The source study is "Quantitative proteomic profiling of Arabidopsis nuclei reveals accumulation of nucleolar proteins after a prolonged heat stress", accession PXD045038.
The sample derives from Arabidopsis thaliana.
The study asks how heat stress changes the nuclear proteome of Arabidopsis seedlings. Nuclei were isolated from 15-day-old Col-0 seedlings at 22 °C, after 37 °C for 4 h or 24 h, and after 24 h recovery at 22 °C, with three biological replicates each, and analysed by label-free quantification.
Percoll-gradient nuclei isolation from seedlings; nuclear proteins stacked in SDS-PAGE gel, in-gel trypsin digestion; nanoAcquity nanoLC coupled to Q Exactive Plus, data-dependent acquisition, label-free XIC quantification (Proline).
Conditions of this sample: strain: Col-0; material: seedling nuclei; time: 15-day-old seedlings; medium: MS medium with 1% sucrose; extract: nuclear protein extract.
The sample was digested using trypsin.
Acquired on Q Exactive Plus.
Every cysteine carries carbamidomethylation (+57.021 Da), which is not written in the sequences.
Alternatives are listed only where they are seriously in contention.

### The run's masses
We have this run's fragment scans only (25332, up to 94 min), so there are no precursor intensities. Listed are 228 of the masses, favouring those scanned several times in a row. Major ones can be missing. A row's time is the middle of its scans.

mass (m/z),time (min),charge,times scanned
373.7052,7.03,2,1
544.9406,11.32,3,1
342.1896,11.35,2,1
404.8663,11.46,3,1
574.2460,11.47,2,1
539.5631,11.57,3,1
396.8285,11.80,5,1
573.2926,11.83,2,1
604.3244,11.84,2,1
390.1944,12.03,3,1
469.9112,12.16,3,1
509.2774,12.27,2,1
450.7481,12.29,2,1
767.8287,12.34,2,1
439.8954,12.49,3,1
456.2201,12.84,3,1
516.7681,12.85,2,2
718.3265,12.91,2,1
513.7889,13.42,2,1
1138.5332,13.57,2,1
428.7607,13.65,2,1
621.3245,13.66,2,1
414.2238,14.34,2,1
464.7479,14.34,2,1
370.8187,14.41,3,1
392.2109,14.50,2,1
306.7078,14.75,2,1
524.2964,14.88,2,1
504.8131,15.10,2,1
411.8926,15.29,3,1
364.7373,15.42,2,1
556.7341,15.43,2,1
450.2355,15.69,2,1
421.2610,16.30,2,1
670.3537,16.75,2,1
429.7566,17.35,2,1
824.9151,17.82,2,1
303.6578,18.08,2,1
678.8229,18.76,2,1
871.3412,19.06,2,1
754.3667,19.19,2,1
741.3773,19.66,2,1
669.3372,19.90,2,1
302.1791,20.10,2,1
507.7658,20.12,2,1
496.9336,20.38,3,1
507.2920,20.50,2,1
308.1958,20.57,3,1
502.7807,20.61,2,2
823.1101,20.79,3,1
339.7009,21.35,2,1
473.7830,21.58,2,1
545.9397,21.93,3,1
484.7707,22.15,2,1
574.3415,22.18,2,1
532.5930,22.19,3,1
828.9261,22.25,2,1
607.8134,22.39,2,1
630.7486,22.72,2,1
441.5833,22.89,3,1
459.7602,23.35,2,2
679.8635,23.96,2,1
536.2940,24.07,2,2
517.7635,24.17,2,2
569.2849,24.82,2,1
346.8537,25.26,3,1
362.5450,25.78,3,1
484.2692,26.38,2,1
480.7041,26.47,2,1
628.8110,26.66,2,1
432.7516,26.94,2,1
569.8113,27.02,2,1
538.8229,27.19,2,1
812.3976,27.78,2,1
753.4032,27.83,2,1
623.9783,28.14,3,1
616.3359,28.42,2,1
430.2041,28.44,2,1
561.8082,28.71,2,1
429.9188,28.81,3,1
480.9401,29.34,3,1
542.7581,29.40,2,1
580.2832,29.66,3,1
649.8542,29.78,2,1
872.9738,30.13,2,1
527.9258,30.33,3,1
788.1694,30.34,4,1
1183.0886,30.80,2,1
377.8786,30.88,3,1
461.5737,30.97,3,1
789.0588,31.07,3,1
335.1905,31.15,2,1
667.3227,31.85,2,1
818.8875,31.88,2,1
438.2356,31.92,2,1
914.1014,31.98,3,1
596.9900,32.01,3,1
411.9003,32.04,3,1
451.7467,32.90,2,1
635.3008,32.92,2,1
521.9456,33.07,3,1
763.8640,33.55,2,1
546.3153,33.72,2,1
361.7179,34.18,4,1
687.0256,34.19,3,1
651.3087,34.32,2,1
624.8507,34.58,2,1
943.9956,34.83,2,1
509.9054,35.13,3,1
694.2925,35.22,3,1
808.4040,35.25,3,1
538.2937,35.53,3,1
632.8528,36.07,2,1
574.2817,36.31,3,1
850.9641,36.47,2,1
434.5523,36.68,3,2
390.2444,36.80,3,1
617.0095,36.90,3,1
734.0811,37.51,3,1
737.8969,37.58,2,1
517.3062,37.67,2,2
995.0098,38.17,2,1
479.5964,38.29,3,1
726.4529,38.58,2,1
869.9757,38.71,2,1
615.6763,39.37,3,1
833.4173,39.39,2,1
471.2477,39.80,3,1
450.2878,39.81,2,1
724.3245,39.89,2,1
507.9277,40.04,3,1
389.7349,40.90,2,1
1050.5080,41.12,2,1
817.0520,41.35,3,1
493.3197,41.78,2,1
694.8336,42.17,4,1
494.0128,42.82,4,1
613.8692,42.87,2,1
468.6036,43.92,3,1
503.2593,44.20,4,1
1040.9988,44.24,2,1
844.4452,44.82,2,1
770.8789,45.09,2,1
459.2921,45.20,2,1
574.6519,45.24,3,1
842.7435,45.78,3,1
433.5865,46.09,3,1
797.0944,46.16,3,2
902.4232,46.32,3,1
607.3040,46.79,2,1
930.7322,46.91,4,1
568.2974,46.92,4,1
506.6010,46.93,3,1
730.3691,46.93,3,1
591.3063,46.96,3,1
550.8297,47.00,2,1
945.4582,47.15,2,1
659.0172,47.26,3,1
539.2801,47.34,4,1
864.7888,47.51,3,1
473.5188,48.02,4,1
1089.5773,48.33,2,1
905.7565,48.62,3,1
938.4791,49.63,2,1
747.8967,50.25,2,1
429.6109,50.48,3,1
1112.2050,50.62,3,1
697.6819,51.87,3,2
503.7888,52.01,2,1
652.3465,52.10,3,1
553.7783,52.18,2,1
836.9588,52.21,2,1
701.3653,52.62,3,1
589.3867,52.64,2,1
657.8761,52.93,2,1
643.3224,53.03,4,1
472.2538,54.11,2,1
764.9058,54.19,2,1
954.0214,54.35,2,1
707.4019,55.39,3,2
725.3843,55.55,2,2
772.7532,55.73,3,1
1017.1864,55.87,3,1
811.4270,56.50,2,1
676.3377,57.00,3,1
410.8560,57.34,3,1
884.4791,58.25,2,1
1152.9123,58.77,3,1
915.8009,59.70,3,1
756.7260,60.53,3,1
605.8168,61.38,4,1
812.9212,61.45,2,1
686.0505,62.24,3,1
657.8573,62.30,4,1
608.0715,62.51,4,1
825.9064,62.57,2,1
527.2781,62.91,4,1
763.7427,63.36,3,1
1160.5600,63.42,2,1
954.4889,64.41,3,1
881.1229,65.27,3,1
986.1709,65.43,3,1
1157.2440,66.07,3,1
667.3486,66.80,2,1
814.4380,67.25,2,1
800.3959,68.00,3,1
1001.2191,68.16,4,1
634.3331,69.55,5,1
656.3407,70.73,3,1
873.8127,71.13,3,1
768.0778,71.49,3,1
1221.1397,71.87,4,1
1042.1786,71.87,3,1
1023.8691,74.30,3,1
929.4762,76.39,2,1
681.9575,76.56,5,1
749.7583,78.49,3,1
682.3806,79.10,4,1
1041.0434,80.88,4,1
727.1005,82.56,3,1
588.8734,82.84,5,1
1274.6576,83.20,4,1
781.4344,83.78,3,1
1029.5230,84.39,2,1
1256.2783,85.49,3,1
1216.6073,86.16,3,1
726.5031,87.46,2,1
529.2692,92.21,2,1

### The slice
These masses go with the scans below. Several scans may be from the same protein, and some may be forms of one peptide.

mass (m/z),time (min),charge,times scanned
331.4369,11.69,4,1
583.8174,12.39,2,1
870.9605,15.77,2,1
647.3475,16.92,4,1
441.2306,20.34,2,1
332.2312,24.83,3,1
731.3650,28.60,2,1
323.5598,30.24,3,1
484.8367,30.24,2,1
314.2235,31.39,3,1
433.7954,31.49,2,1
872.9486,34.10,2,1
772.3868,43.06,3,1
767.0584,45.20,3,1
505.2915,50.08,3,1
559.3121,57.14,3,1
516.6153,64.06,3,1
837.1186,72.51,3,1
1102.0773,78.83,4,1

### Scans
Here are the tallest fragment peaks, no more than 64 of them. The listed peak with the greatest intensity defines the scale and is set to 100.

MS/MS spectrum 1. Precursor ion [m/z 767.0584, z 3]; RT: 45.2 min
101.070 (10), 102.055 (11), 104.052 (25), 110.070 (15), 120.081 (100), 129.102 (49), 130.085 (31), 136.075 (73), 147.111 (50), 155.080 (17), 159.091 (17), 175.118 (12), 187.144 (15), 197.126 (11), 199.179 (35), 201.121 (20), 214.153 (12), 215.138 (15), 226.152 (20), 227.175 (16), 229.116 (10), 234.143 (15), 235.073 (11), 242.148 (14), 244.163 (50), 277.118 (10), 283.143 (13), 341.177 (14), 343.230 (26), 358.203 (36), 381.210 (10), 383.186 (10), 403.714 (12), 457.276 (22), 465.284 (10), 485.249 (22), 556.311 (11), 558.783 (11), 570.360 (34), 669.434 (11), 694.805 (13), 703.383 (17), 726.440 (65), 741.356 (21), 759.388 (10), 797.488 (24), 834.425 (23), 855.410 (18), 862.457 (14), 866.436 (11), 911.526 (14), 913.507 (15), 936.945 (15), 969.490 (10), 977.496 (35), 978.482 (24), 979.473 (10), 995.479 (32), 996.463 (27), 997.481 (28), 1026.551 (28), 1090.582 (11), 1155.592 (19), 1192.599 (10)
Fragment ions: y1 (147.111), y2 (244.163), y3 (358.203), y4 (457.276), y5 (570.360), y6 (669.434), y7 (726.440), y8 (797.488), y9 (911.526), y10 (1026.551), y11 (1155.592), b5 (556.311), b6 (703.383), b7 (834.425), b8 (997.481), b11++ (694.805), y1-H2O (129.102), y1-NH3 (130.085), y2-H2O (226.152), y3-NH3 (341.177), b8-H2O (979.473), a8 (969.490), FE internal (277.118), imm. E (102.055), imm. M (104.052), imm. F (120.081), imm. Y (136.075)
Best hit: RKDGVFMYFEDNAGVIVNPK (prob. 99%)

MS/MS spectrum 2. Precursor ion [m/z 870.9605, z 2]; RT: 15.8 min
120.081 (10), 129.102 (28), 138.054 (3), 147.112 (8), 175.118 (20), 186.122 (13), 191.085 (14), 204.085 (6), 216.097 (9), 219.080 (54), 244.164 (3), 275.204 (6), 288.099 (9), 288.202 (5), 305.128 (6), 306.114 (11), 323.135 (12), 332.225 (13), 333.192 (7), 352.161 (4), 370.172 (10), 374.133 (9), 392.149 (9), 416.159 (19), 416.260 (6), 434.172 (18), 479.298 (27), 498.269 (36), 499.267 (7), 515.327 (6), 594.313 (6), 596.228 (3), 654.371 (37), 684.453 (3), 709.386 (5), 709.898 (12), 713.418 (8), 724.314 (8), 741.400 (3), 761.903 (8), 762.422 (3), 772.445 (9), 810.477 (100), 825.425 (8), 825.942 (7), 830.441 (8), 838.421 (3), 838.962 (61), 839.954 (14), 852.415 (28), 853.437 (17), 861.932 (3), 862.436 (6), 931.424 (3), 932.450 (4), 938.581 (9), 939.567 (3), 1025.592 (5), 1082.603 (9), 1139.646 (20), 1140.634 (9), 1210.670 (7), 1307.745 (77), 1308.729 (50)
Fragment ions: y1 (175.118), y2 (288.202), y3 (416.260), y4 (515.327), y6 (713.418), y7 (810.477), y8 (938.581), y9 (1025.592), y10 (1082.603), y11 (1139.646), y12 (1210.670), y13 (1307.745), y13++ (654.371), y15++ (761.903), b2 (219.080), b3 (306.114), b4 (434.172), b10 (931.424), y14-H2O++ (709.386), y14-NH3++ (709.898), b3-H2O (288.099), b4-CH4SO (370.172), b4-H2O (416.159), a2 (191.085), p-H2O++ (861.932), p-NH3++ (862.436), SQ internal (216.097)
Best hit: M[+15.9949]ASQPAGGSKPPTVQIR (prob. 99%)

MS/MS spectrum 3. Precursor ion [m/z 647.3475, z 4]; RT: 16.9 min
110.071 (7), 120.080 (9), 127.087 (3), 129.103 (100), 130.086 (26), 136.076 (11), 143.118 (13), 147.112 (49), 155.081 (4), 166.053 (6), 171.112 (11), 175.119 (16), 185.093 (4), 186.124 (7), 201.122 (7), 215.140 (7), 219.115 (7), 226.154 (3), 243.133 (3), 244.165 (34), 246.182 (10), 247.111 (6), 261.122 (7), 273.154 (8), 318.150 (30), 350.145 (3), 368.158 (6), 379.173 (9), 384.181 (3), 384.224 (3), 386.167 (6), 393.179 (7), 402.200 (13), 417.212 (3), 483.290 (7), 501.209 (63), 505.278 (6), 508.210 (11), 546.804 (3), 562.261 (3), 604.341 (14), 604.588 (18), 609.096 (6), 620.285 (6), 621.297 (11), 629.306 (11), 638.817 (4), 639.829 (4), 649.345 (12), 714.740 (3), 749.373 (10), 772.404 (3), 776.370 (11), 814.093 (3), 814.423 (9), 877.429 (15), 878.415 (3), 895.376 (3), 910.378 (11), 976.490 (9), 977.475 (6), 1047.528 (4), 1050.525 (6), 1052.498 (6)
Fragment ions: -
Best hit: not identified

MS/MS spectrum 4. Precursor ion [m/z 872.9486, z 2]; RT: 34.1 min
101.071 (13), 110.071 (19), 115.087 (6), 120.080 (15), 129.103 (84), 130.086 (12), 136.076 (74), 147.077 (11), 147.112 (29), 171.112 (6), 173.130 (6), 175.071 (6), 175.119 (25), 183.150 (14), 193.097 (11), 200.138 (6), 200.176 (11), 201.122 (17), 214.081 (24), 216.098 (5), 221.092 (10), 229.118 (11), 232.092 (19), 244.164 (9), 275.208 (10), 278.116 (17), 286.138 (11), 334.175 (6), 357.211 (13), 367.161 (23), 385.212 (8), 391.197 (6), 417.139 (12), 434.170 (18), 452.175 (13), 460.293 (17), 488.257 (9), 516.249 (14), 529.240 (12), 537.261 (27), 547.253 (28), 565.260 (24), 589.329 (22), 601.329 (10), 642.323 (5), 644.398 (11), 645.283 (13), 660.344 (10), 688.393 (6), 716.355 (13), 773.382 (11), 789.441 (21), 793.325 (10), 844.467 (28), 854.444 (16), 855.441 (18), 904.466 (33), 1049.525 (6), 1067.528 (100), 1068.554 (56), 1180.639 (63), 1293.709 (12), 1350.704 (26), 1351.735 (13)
Fragment ions: y1 (147.112), y2 (275.208), y4 (460.293), y5 (589.329), y6 (688.393), y7 (789.441), y8 (904.466), y9 (1067.528), y10 (1180.639), y11 (1293.709), y12 (1350.704), b2 (175.071), b3 (232.092), b5 (452.175), b6 (565.260), y1-H2O (129.103), y1-NH3 (130.086), y9-H2O (1049.525), b3-H2O (214.081), b5-H2O (434.170), b6-H2O (547.253), b7-H2O (660.344), a2 (147.077), a6 (537.261), GL internal (171.112), TV-CO internal (173.130), GY-CO internal (193.097), AK internal (200.138), TV internal (201.122), GY internal (221.092), VE internal (229.118), YGL internal (334.175), GYGL internal (391.197), imm. Y (136.076)
Best hit: SSGYGLIYDTVENAKK (prob. 99%)

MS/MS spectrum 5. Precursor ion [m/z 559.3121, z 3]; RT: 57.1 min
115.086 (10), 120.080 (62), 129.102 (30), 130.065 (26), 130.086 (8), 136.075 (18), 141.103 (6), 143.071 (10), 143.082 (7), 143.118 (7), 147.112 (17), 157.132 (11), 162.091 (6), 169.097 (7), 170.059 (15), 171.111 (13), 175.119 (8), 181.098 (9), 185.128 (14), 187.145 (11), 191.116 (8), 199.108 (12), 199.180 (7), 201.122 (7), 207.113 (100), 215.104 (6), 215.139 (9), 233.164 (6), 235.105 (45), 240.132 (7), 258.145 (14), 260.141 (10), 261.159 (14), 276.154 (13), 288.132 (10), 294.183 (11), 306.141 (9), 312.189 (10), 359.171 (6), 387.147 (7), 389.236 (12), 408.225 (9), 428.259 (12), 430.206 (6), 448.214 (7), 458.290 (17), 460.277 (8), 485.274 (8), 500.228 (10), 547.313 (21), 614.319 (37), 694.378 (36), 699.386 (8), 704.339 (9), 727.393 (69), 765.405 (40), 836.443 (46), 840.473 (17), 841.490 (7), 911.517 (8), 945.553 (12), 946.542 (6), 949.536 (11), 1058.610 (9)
Fragment ions: y1 (147.112), y2 (276.154), y3 (389.236), y4 (460.277), y5 (547.313), y6 (694.378), y7 (765.405), y8 (836.443), y9 (949.536), b5 (485.274), b6 (614.319), b7 (727.393), b8 (840.473), b9 (911.517), y1-H2O (129.102), y1-NH3 (130.086), y2-H2O (258.145), b3-H2O++ (141.103), AA-CO internal (115.086), AA internal (143.082), VA-CO internal (143.118), LA-CO internal (157.132), VA internal (171.111), LA internal (185.128), FS-CO internal (207.113), FS internal (235.105), AFS-H2O internal (288.132), AFS internal (306.141), AADE internal (387.147), imm. F (120.080)
Best hit: KVAADEILAAFSAIEK (prob. 99%)

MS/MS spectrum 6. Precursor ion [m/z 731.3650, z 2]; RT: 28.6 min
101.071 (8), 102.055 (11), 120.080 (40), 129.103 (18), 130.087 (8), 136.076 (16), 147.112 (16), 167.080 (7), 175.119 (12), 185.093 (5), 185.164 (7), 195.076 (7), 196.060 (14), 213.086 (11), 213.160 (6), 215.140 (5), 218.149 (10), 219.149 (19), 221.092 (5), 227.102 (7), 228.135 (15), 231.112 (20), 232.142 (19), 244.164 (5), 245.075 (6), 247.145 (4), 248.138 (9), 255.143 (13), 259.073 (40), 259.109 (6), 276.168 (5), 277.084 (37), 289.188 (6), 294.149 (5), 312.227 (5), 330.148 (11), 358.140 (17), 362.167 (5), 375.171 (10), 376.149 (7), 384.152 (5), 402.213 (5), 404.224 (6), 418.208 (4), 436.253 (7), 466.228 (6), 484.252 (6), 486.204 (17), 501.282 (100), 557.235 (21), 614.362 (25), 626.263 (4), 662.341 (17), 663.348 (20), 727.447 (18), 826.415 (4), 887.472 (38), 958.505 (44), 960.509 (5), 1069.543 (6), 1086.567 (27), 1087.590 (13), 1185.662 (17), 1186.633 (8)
Fragment ions: y1 (175.119), y2 (276.168), y4 (404.224), y5 (501.282), y6 (614.362), y7 (727.447), y8 (887.472), y9 (958.505), y10 (1086.567), y11 (1185.662), b2 (277.084), b3 (376.149), y5-NH3 (484.252), y10-NH3 (1069.543), b2-CH4SO (213.086), b2-H2O (259.073), b3-H2O (358.140), b4-H2O (486.204), b5-H2O (557.235), a1 (102.055), VQ internal (228.135), M[+15.9949]VQ internal (375.171), imm. Q (101.071)
Best hit: EM[+15.9949]VQACLLPGATR (prob. 99%)

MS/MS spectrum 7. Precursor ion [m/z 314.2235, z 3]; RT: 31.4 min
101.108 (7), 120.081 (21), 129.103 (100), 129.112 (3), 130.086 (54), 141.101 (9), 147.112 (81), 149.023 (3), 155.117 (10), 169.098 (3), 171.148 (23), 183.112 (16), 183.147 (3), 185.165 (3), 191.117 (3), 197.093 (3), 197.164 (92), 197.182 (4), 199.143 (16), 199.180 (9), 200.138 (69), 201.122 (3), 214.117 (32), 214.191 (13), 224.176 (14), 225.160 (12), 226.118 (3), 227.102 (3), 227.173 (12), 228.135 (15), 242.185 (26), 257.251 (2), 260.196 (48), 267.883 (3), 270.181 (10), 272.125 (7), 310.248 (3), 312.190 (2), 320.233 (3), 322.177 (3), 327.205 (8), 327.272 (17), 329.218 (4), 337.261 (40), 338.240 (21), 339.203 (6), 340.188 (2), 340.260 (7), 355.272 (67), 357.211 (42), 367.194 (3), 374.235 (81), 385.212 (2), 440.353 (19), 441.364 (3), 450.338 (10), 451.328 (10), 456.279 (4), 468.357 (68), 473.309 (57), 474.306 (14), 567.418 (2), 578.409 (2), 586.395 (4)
Fragment ions: y1 (147.112), y2 (260.196), y3 (374.235), y4 (473.309), y5 (586.395), b2 (242.185), b3 (355.272), b4 (468.357), b5 (567.418), y1-H2O (129.103), y1-NH3 (130.086), y3-NH3 (357.211), y4-NH3 (456.279), b2-H2O (224.176), b2-NH3 (225.160), b3-H2O (337.261), b3-NH3 (338.240), b4-H2O (450.338), b4-NH3 (451.328), a1 (101.108), a2 (214.191), a3 (327.272), LL-CO internal (199.180), NL-CO internal (200.138), VN internal (214.117), LL internal (227.173), NL internal (228.135), LVN internal (327.205), LLL internal (340.260)
Best hit: KLLLVNLK (prob. 99%)

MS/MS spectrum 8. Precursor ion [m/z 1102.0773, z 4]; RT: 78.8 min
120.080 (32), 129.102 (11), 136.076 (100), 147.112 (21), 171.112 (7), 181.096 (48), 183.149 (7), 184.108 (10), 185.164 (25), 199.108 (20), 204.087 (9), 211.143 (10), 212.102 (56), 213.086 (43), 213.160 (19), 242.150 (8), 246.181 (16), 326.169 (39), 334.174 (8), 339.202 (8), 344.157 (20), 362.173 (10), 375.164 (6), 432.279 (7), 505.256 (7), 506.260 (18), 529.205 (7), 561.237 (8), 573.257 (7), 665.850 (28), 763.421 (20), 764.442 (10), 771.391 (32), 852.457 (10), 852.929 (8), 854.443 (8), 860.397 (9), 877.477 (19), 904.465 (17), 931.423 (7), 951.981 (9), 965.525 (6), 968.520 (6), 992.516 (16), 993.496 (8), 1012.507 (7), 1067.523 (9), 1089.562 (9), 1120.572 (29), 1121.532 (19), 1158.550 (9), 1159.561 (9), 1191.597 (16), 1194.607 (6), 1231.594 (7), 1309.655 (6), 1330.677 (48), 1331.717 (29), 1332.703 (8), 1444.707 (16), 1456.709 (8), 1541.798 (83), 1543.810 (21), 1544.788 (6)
Fragment ions: y1 (147.112), y2 (246.181), y4 (432.279), y7 (763.421), y8 (877.477), y9 (992.516), y10 (1120.572), y12 (1330.677), y12++ (665.850), y14 (1541.798), y14++ (771.391), y15++ (852.929), y17++ (951.981), b2 (213.160), b20++ (1089.562), y1-H2O (129.102), b9-NH3 (854.443), b13-NH3 (1309.655), b15-NH3 (1543.810), a2 (185.164), PT-CO internal (171.112), PT-H2O internal (181.096), LP-CO internal (183.149), PN-CO internal (184.108), PT internal (199.108), LP internal (211.143), PN internal (212.102), PD internal (213.086), LQ internal (242.150), LPD internal (326.169), GYI internal (334.174), PLQ internal (339.202), YPN internal (375.164), imm. Y (136.076)
Best hit: IVNGPGGYILQDVPHLIDYLPDLPTYPNPLQDNPAYSVVK (prob. 90%)

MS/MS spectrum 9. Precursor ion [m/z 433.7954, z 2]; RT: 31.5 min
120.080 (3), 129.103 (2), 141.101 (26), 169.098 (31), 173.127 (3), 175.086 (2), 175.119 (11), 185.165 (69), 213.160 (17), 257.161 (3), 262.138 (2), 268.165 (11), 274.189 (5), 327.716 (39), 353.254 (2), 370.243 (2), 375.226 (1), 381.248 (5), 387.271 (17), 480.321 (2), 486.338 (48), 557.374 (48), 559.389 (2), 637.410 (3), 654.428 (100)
Fragment ions: y1 (175.119), y2 (274.189), y3 (387.271), y4 (486.338), y5 (557.374), y6 (654.428), y6++ (327.716), b2 (213.160), b4 (381.248), b5 (480.321), y2-NH3 (257.161), y3-NH3 (370.243), y6-NH3 (637.410), a2 (185.165), a4 (353.254), PA-CO internal (141.101), PA internal (169.098), PAV internal (268.165)
Best hit: VLPAVIVR (prob. 99%)

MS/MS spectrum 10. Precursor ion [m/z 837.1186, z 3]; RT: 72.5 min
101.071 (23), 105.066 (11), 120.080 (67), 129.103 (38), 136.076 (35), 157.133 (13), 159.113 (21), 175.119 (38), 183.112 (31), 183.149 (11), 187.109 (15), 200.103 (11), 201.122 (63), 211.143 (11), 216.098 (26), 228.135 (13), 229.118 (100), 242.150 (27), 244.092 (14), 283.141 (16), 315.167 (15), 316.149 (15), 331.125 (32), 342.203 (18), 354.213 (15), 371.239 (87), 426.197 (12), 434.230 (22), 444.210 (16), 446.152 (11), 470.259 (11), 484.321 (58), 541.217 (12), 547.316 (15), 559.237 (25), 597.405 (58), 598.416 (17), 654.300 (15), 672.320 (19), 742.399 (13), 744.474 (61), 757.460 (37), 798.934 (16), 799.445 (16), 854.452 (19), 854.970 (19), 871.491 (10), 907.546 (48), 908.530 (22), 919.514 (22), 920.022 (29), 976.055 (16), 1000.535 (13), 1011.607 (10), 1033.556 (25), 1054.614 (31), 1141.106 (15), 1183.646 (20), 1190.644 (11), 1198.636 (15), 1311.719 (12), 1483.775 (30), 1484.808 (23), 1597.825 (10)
Fragment ions: y1 (175.119), y3 (371.239), y4 (484.321), y5 (597.405), y6 (744.474), y7 (907.546), y8 (1054.614), y9 (1183.646), y12 (1483.775), y12++ (742.399), y13++ (798.934), y15++ (919.514), y16++ (976.055), y17++ (1033.556), y19++ (1141.106), y20++ (1198.636), b2 (229.118), b3 (316.149), b4 (444.210), b5 (559.237), b6 (672.320), y3-NH3 (354.213), y14-NH3++ (854.452), b4-H2O (426.197), b5-H2O (541.217), b6-H2O (654.300), a2 (201.122), LP-CO internal (183.149), LP internal (211.143), SQ internal (216.098), LQ internal (242.150), QD internal (244.092), DSQ internal (331.125), DLL internal (342.203), DSQD internal (446.152), QDLL internal (470.259), imm. Q (101.071), imm. F (120.080), imm. Y (136.076), y15++ iso1 (920.022)
Best hit: LDSQDLLQIGDKEFYFLLPVR (prob. 99%)

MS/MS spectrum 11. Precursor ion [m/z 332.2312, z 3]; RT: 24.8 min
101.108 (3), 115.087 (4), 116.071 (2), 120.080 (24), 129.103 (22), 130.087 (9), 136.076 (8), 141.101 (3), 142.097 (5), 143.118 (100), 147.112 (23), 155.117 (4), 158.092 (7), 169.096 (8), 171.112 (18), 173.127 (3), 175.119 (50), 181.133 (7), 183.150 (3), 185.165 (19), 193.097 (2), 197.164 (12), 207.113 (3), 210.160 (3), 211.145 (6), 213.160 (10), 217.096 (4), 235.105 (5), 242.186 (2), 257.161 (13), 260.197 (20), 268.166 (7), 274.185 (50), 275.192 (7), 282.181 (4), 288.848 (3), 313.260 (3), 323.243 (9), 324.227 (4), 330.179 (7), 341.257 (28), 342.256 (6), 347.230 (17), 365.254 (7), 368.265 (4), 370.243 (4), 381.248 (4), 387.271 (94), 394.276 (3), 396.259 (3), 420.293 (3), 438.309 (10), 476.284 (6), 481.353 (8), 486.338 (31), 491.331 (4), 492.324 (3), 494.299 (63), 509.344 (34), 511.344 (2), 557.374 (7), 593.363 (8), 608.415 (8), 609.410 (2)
Against scan 9, the neutral mass is about 128.10 Da heavier. Recurring here: scan 9's y1, y2, y3, y4 and y5. Moved by the same mass: that scan's b2 to 341.257 (b3 here), b4 to 509.344 (b5 here), b5 to 608.415 (b6 here).
Fragment ions: y1 (175.119), y2 (274.185), y3 (387.271), y4 (486.338), y5 (557.374), b3 (341.257), b4 (438.309), b5 (509.344), b6 (608.415), y1-NH3 (158.092), y2-NH3 (257.161), y3-NH3 (370.243), b2-H2O (210.160), b2-NH3 (211.145), b3-H2O (323.243), b3-NH3 (324.227), b4-H2O (420.293), b5-H2O (491.331), b5-NH3 (492.324), a1 (101.108), a3 (313.260), a5 (481.353), PA-CO internal (141.101), AV-CO internal (143.118), PA internal (169.096), AV internal (171.112), VL-CO internal (185.165), VL internal (213.160), PAV internal (268.166), LPA internal (282.181), VLPA internal (381.248)
Best hit: KVLPAVIVR (prob. 99%)

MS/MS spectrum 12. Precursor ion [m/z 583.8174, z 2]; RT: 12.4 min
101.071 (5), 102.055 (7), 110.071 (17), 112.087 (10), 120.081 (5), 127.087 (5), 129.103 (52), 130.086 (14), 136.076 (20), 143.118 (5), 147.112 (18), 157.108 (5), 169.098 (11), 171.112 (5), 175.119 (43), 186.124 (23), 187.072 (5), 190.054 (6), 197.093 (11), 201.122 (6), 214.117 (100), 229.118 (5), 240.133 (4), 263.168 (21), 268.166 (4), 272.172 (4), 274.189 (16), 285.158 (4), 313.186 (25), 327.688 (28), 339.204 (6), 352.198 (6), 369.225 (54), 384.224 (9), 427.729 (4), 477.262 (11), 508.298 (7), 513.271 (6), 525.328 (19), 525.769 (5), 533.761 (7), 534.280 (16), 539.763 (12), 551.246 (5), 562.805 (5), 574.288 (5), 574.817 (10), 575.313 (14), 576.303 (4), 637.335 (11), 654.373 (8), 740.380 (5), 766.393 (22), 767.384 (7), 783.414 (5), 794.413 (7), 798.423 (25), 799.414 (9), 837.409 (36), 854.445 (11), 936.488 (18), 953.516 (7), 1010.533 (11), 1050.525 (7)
Fragment ions: y1 (175.119), y2 (272.172), y3 (369.225), y4 (525.328), y5 (654.373), y5++ (327.688), y6 (783.414), y7 (854.445), y7++ (427.729), y8 (953.516), y8++ (477.262), y9++ (534.280), b2 (214.117), b3 (313.186), b4 (384.224), b5 (513.271), b7 (798.423), y1-H2O (157.108), y3-NH3 (352.198), y4-NH3 (508.298), y5-NH3 (637.335), y6-NH3 (766.393), y7-NH3 (837.409), y8-NH3 (936.488), y9-NH3 (1050.525), y9-NH3++ (525.769), b2-NH3 (197.093), a2 (186.124), p-H2O++ (574.817), p-NH3++ (575.313), VA-CO internal (143.118), VA internal (171.112), NVA internal (285.158), imm. E (102.055), imm. R-NH3 (112.087)
Best hit: VNVAEERPPR (prob. 99%)

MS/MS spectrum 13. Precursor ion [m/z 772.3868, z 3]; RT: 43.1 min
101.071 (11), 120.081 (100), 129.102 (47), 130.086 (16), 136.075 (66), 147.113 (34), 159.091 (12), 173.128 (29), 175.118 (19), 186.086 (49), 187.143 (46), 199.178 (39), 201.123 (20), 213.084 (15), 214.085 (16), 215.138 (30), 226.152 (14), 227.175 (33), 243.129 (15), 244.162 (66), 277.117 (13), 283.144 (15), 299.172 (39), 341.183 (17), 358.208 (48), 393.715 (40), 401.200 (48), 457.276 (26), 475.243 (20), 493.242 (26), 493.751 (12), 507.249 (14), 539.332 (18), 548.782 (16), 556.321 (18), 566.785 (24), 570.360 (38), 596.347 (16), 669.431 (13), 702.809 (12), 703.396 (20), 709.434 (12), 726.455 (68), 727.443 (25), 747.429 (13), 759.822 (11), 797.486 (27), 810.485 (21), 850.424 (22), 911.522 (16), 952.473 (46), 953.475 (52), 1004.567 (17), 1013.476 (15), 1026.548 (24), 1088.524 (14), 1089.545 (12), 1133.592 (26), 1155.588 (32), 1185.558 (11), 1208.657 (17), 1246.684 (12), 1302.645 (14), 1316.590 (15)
Compared with scan 1, the neutral mass is about 15.99 Da heavier. The peaks in common include that scan's y4, y5, y6, y7, y8, y9, y10 and y11. Moved by the same mass, divided by the ion's charge: that scan's b7 to 850.424, b8 to 1013.476, b11++ to 702.809.
Fragment ions: y1 (147.113), y2 (244.162), y3 (358.208), y4 (457.276), y5 (570.360), y6 (669.431), y7 (726.455), y8 (797.486), y9 (911.522), y10 (1026.548), y11 (1155.588), y12 (1302.645), b5 (556.321), b6 (703.396), b7 (850.424), b8 (1013.476), b8++ (507.249), b11++ (702.809), y1-H2O (129.102), y1-NH3 (130.086), y3-NH3 (341.183), y7-NH3 (709.434), NA internal (186.086), FE internal (277.117), imm. F (120.081), imm. Y (136.075)
Best hit: RKDGVFM[+15.9949]YFEDNAGVIVNPK (prob. 99%)

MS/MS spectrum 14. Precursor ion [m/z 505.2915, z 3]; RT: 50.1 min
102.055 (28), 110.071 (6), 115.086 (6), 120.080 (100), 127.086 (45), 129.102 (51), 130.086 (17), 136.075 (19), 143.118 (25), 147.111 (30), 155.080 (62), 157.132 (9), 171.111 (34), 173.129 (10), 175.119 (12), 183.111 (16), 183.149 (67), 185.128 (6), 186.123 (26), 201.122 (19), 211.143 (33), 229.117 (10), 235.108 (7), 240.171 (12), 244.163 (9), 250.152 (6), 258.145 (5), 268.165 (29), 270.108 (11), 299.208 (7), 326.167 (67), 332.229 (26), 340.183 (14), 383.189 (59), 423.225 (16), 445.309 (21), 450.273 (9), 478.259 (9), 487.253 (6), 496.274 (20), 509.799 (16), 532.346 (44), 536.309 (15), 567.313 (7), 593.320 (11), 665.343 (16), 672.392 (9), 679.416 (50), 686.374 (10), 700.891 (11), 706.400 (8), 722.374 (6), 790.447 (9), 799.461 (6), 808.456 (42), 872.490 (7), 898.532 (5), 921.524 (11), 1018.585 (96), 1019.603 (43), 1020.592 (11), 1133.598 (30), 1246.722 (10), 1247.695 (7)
Fragment ions: y1 (147.111), y3 (332.229), y4 (445.309), y5 (532.346), y6 (679.416), y7 (808.456), y8 (921.524), y9 (1018.585), y9++ (509.799), y10 (1133.598), y10++ (567.313), y11 (1246.722), y12++ (672.392), y13++ (700.891), b2 (171.111), b3 (268.165), b5 (496.274), b6 (593.320), b7 (706.400), y1-H2O (129.102), y1-NH3 (130.086), y7-H2O (790.447), b3-H2O (250.152), b5-H2O (478.259), a2 (143.118), a3 (240.171), GP-CO internal (127.086), GP internal (155.080), SL-CO internal (173.129), SL-H2O internal (183.111), PL-CO internal (183.149), GK internal (186.123), SL internal (201.122), PL internal (211.143), LD internal (229.117), FS internal (235.108), SLG internal (258.145), LGK internal (299.208), PLE internal (340.183), GPLD internal (383.189), PLDP internal (423.225), PLEF internal (487.253), PLDPL internal (536.309), imm. E (102.055), imm. F (120.080)
Best hit: IGPLDPLEFSLGKK (prob. 99%)

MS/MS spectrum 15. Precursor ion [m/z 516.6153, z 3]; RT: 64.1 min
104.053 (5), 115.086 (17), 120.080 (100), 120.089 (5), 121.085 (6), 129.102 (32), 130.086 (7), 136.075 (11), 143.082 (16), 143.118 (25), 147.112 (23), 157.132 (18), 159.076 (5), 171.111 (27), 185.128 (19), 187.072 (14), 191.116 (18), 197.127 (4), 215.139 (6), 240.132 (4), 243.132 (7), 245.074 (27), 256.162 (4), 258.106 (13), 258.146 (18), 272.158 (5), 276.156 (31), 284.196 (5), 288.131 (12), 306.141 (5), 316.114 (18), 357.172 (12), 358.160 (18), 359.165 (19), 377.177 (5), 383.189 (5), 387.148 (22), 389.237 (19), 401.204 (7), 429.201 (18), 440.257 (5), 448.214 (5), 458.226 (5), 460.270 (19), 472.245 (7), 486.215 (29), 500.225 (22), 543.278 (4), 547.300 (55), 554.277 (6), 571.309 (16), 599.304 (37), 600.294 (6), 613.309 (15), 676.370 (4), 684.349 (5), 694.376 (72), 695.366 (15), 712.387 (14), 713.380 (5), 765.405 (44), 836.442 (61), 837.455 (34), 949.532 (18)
Against scan 5, the neutral mass is about 128.09 Da lighter. Shared peaks include scan 5's y2, y3, y4, y5, y6, y7, y8 and y9. Moved by the same mass: that scan's b7 to 599.304 (b6 here), b8 to 712.387 (b7 here).
Fragment ions: y1 (147.112), y2 (276.156), y3 (389.237), y4 (460.270), y5 (547.300), y6 (694.376), y7 (765.405), y8 (836.442), y9 (949.532), b2 (171.111), b4 (357.172), b5 (486.215), b6 (599.304), b7 (712.387), y1-H2O (129.102), y1-NH3 (130.086), y2-H2O (258.146), y6-H2O (676.370), a2 (143.118), AA-CO internal (115.086), AA internal (143.082), LA-CO internal (157.132), SA internal (159.076), LA internal (185.128), AD internal (187.072), EI-CO internal (215.139), EI internal (243.132), DE internal (245.074), LAA internal (256.162), AAD internal (258.106), SAI internal (272.158), AFS-H2O internal (288.131), AFS internal (306.141), ADE internal (316.114), DEI internal (358.160), AAFS internal (377.177), AADE internal (387.148), imm. F (120.080), imm. F iso1 (121.085)
Best hit: VAADEILAAFSAIEK (prob. 99%)

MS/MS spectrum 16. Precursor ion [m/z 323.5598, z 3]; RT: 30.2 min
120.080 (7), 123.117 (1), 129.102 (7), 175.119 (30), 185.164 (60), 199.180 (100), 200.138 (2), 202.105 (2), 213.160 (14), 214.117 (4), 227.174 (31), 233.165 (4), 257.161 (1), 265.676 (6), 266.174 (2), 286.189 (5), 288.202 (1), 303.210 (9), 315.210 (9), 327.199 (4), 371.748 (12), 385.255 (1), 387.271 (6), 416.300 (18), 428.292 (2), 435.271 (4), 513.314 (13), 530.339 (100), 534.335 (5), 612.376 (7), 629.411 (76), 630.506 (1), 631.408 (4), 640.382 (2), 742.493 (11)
Fragment ions: y1 (175.119), y2 (303.210), y3 (416.300), y4 (530.339), y4++ (265.676), y5 (629.411), y5++ (315.210), y6 (742.493), y6++ (371.748), y7++ (428.292), b2 (227.174), y2-NH3 (286.189), y3-NH3++ (200.138), y4-NH3 (513.314), y4-NH3++ (257.161), y5-NH3 (612.376), a2 (199.180), LV-CO internal (185.164), LV internal (213.160), VN internal (214.117)
Best hit: LLLVNLKR (prob. 99%)

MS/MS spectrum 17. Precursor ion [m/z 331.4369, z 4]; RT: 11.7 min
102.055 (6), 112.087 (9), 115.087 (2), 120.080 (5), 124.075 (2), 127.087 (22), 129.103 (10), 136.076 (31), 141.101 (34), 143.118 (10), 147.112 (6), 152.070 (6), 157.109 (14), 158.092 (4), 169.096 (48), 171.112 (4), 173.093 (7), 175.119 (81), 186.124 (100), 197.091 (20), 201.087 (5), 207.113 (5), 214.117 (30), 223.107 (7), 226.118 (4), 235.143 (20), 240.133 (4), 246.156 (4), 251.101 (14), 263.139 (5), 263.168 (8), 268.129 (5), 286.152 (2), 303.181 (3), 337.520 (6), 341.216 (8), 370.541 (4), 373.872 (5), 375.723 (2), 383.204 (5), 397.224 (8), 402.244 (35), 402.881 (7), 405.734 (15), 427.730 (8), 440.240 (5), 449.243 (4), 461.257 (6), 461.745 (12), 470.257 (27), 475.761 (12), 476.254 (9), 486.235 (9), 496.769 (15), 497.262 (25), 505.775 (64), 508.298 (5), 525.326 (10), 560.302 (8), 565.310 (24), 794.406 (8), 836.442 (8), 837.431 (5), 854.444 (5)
Against scan 12, this peptide measures about 156.10 Da heavier. Shared peaks include scan 12's b2 and y1. Shifted by that mass, divided by the ion's charge: that scan's y3 to 525.326 (y4 here), y5++ to 405.734 (y6++ here), y7++ to 505.775 (y8++ here).
Fragment ions: y1 (175.119), y4 (525.326), y4++ (263.168), y5++ (341.216), y6++ (405.734), y7++ (470.257), y8++ (505.775), y8+++ (337.520), y9+++ (370.541), b2 (214.117), b9++ (496.769), y1-H2O (157.109), y1-NH3 (158.092), y4-NH3 (508.298), y6-NH3++ (397.224), y7-H2O++ (461.257), y7-NH3++ (461.745), y8-NH3++ (497.262), b2-NH3 (197.091), a2 (186.124), VA-CO internal (143.118), VA internal (171.112), AE-CO internal (173.093), AE internal (201.087), ER internal (286.152), ERP internal (383.204), imm. E (102.055), imm. R-NH3 (112.087)
Best hit: VNVAEERPPRR (prob. 99%)

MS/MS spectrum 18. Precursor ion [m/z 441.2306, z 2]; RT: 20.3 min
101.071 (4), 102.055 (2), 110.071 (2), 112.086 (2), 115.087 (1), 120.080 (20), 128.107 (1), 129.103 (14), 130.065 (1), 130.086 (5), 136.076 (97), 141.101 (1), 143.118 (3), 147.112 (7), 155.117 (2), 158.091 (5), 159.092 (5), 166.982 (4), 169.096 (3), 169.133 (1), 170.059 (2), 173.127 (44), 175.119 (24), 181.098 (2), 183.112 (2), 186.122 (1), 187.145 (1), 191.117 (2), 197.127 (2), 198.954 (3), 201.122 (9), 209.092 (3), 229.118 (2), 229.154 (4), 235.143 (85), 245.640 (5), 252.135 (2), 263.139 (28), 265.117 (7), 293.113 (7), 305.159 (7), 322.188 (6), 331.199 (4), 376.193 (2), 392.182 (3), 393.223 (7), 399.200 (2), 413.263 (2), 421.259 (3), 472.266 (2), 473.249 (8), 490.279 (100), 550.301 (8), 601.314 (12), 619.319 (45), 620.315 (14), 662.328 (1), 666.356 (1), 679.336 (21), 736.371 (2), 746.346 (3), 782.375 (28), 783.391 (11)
Fragment ions: y1 (175.119), y2 (322.188), y3 (393.223), y4 (490.279), y4++ (245.640), y5 (619.319), y6 (782.375), b2 (263.139), b3 (392.182), y1-NH3 (158.091), y2-NH3 (305.159), y3-NH3 (376.193), y4-H2O (472.266), y4-NH3 (473.249), y5-H2O (601.314), a2 (235.143), PA-CO internal (141.101), PA internal (169.096), YE-CO internal (265.117), YE internal (293.113), imm. E (102.055), imm. R-NH3 (112.086), imm. F (120.080), imm. Y (136.076)
Best hit: VYEPAFR (prob. 99%)

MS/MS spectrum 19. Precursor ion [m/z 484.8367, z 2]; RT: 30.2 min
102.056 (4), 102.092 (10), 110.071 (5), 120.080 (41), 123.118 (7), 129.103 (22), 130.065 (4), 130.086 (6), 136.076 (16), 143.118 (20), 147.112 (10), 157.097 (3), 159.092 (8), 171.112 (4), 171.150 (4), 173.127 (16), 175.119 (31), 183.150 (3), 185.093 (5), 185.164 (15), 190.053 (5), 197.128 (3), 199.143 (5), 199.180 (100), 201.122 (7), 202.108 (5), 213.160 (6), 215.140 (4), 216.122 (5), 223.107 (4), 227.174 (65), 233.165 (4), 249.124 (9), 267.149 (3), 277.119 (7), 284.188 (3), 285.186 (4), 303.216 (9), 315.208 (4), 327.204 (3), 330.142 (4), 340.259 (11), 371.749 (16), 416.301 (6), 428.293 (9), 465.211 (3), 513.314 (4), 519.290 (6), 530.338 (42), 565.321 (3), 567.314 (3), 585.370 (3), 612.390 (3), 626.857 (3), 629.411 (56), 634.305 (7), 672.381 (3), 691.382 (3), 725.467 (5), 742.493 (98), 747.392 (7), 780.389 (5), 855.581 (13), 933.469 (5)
The same neutral mass as scan 16, in a different charge state and at about the same time. Shared peaks include scan 16's y2, y3, y4, y5, y5++, y6, y6++ and y7++.
Fragment ions: y1 (175.119), y2 (303.216), y3 (416.301), y4 (530.338), y5 (629.411), y5++ (315.208), y6 (742.493), y6++ (371.749), y7 (855.581), y7++ (428.293), b2 (227.174), b3 (340.259), y4-NH3 (513.314), y5-NH3 (612.390), y6-NH3 (725.467), a2 (199.180), LV-CO internal (185.164), LV internal (213.160), LVN internal (327.204)
Best hit: LLLVNLKR (prob. 99%)

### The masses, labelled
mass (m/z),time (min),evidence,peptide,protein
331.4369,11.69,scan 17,VNVAEERPPRR,CP31A
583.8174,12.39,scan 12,VNVAEERPPR,CP31A
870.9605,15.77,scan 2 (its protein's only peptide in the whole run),M[+15.9949]ASQPAGGSKPPTVQIR,RABD2C (rests on one peptide)
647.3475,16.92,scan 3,unassigned,-
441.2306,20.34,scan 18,VYEPAFR,CP31A
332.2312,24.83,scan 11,KVLPAVIVR,RPL23A
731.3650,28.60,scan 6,EM[+15.9949]VQACLLPGATR,rps14
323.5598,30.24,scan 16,LLLVNLKR,At2g30620
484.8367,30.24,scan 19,LLLVNLKR,At2g30620
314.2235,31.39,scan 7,KLLLVNLK,At2g30620
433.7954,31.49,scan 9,VLPAVIVR,RPL23A
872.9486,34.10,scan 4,SSGYGLIYDTVENAKK,RPS24B
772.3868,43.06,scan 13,RKDGVFM[+15.9949]YFEDNAGVIVNPK,RPL23A
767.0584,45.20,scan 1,RKDGVFMYFEDNAGVIVNPK,RPL23A
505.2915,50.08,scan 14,IGPLDPLEFSLGKK,hypothetical protein (A0A7G2DXL7)
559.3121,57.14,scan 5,KVAADEILAAFSAIEK,hypothetical protein (A0A7G2DXL7)
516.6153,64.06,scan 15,VAADEILAAFSAIEK,hypothetical protein (A0A7G2DXL7)
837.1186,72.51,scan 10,LDSQDLLQIGDKEFYFLLPVR,FHA2
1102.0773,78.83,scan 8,IVNGPGGYILQDVPHLIDYLPDLPTYPNPLQDNPAYSVVK,PFK7

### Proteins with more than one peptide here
- Scans 1, 9, 11 and 13: 3 peptides of Large ribosomal subunit protein uL14x/uL14z/uL14y (RPL23A, P49690). These scans cover residues 75-83 and 90-109 of its 140 residues.
- Scans 5, 14 and 15: 3 peptides of hypothetical protein (AT9943_LOCUS1560, A0A7G2DXL7). These scans cover residues 65-80 and 169-182 of its 423 residues.
- Scans 7, 16 and 19: 2 peptides of Histone H1.2 (At2g30620, P26569). These scans cover residues 104-112 of its 273 residues.
- Scans 12, 17 and 18: 3 peptides of 31 kDa ribonucleoprotein, chloroplastic (CP31A, Q04836). These scans cover residues 239-245 and 317-327 of its 329 residues.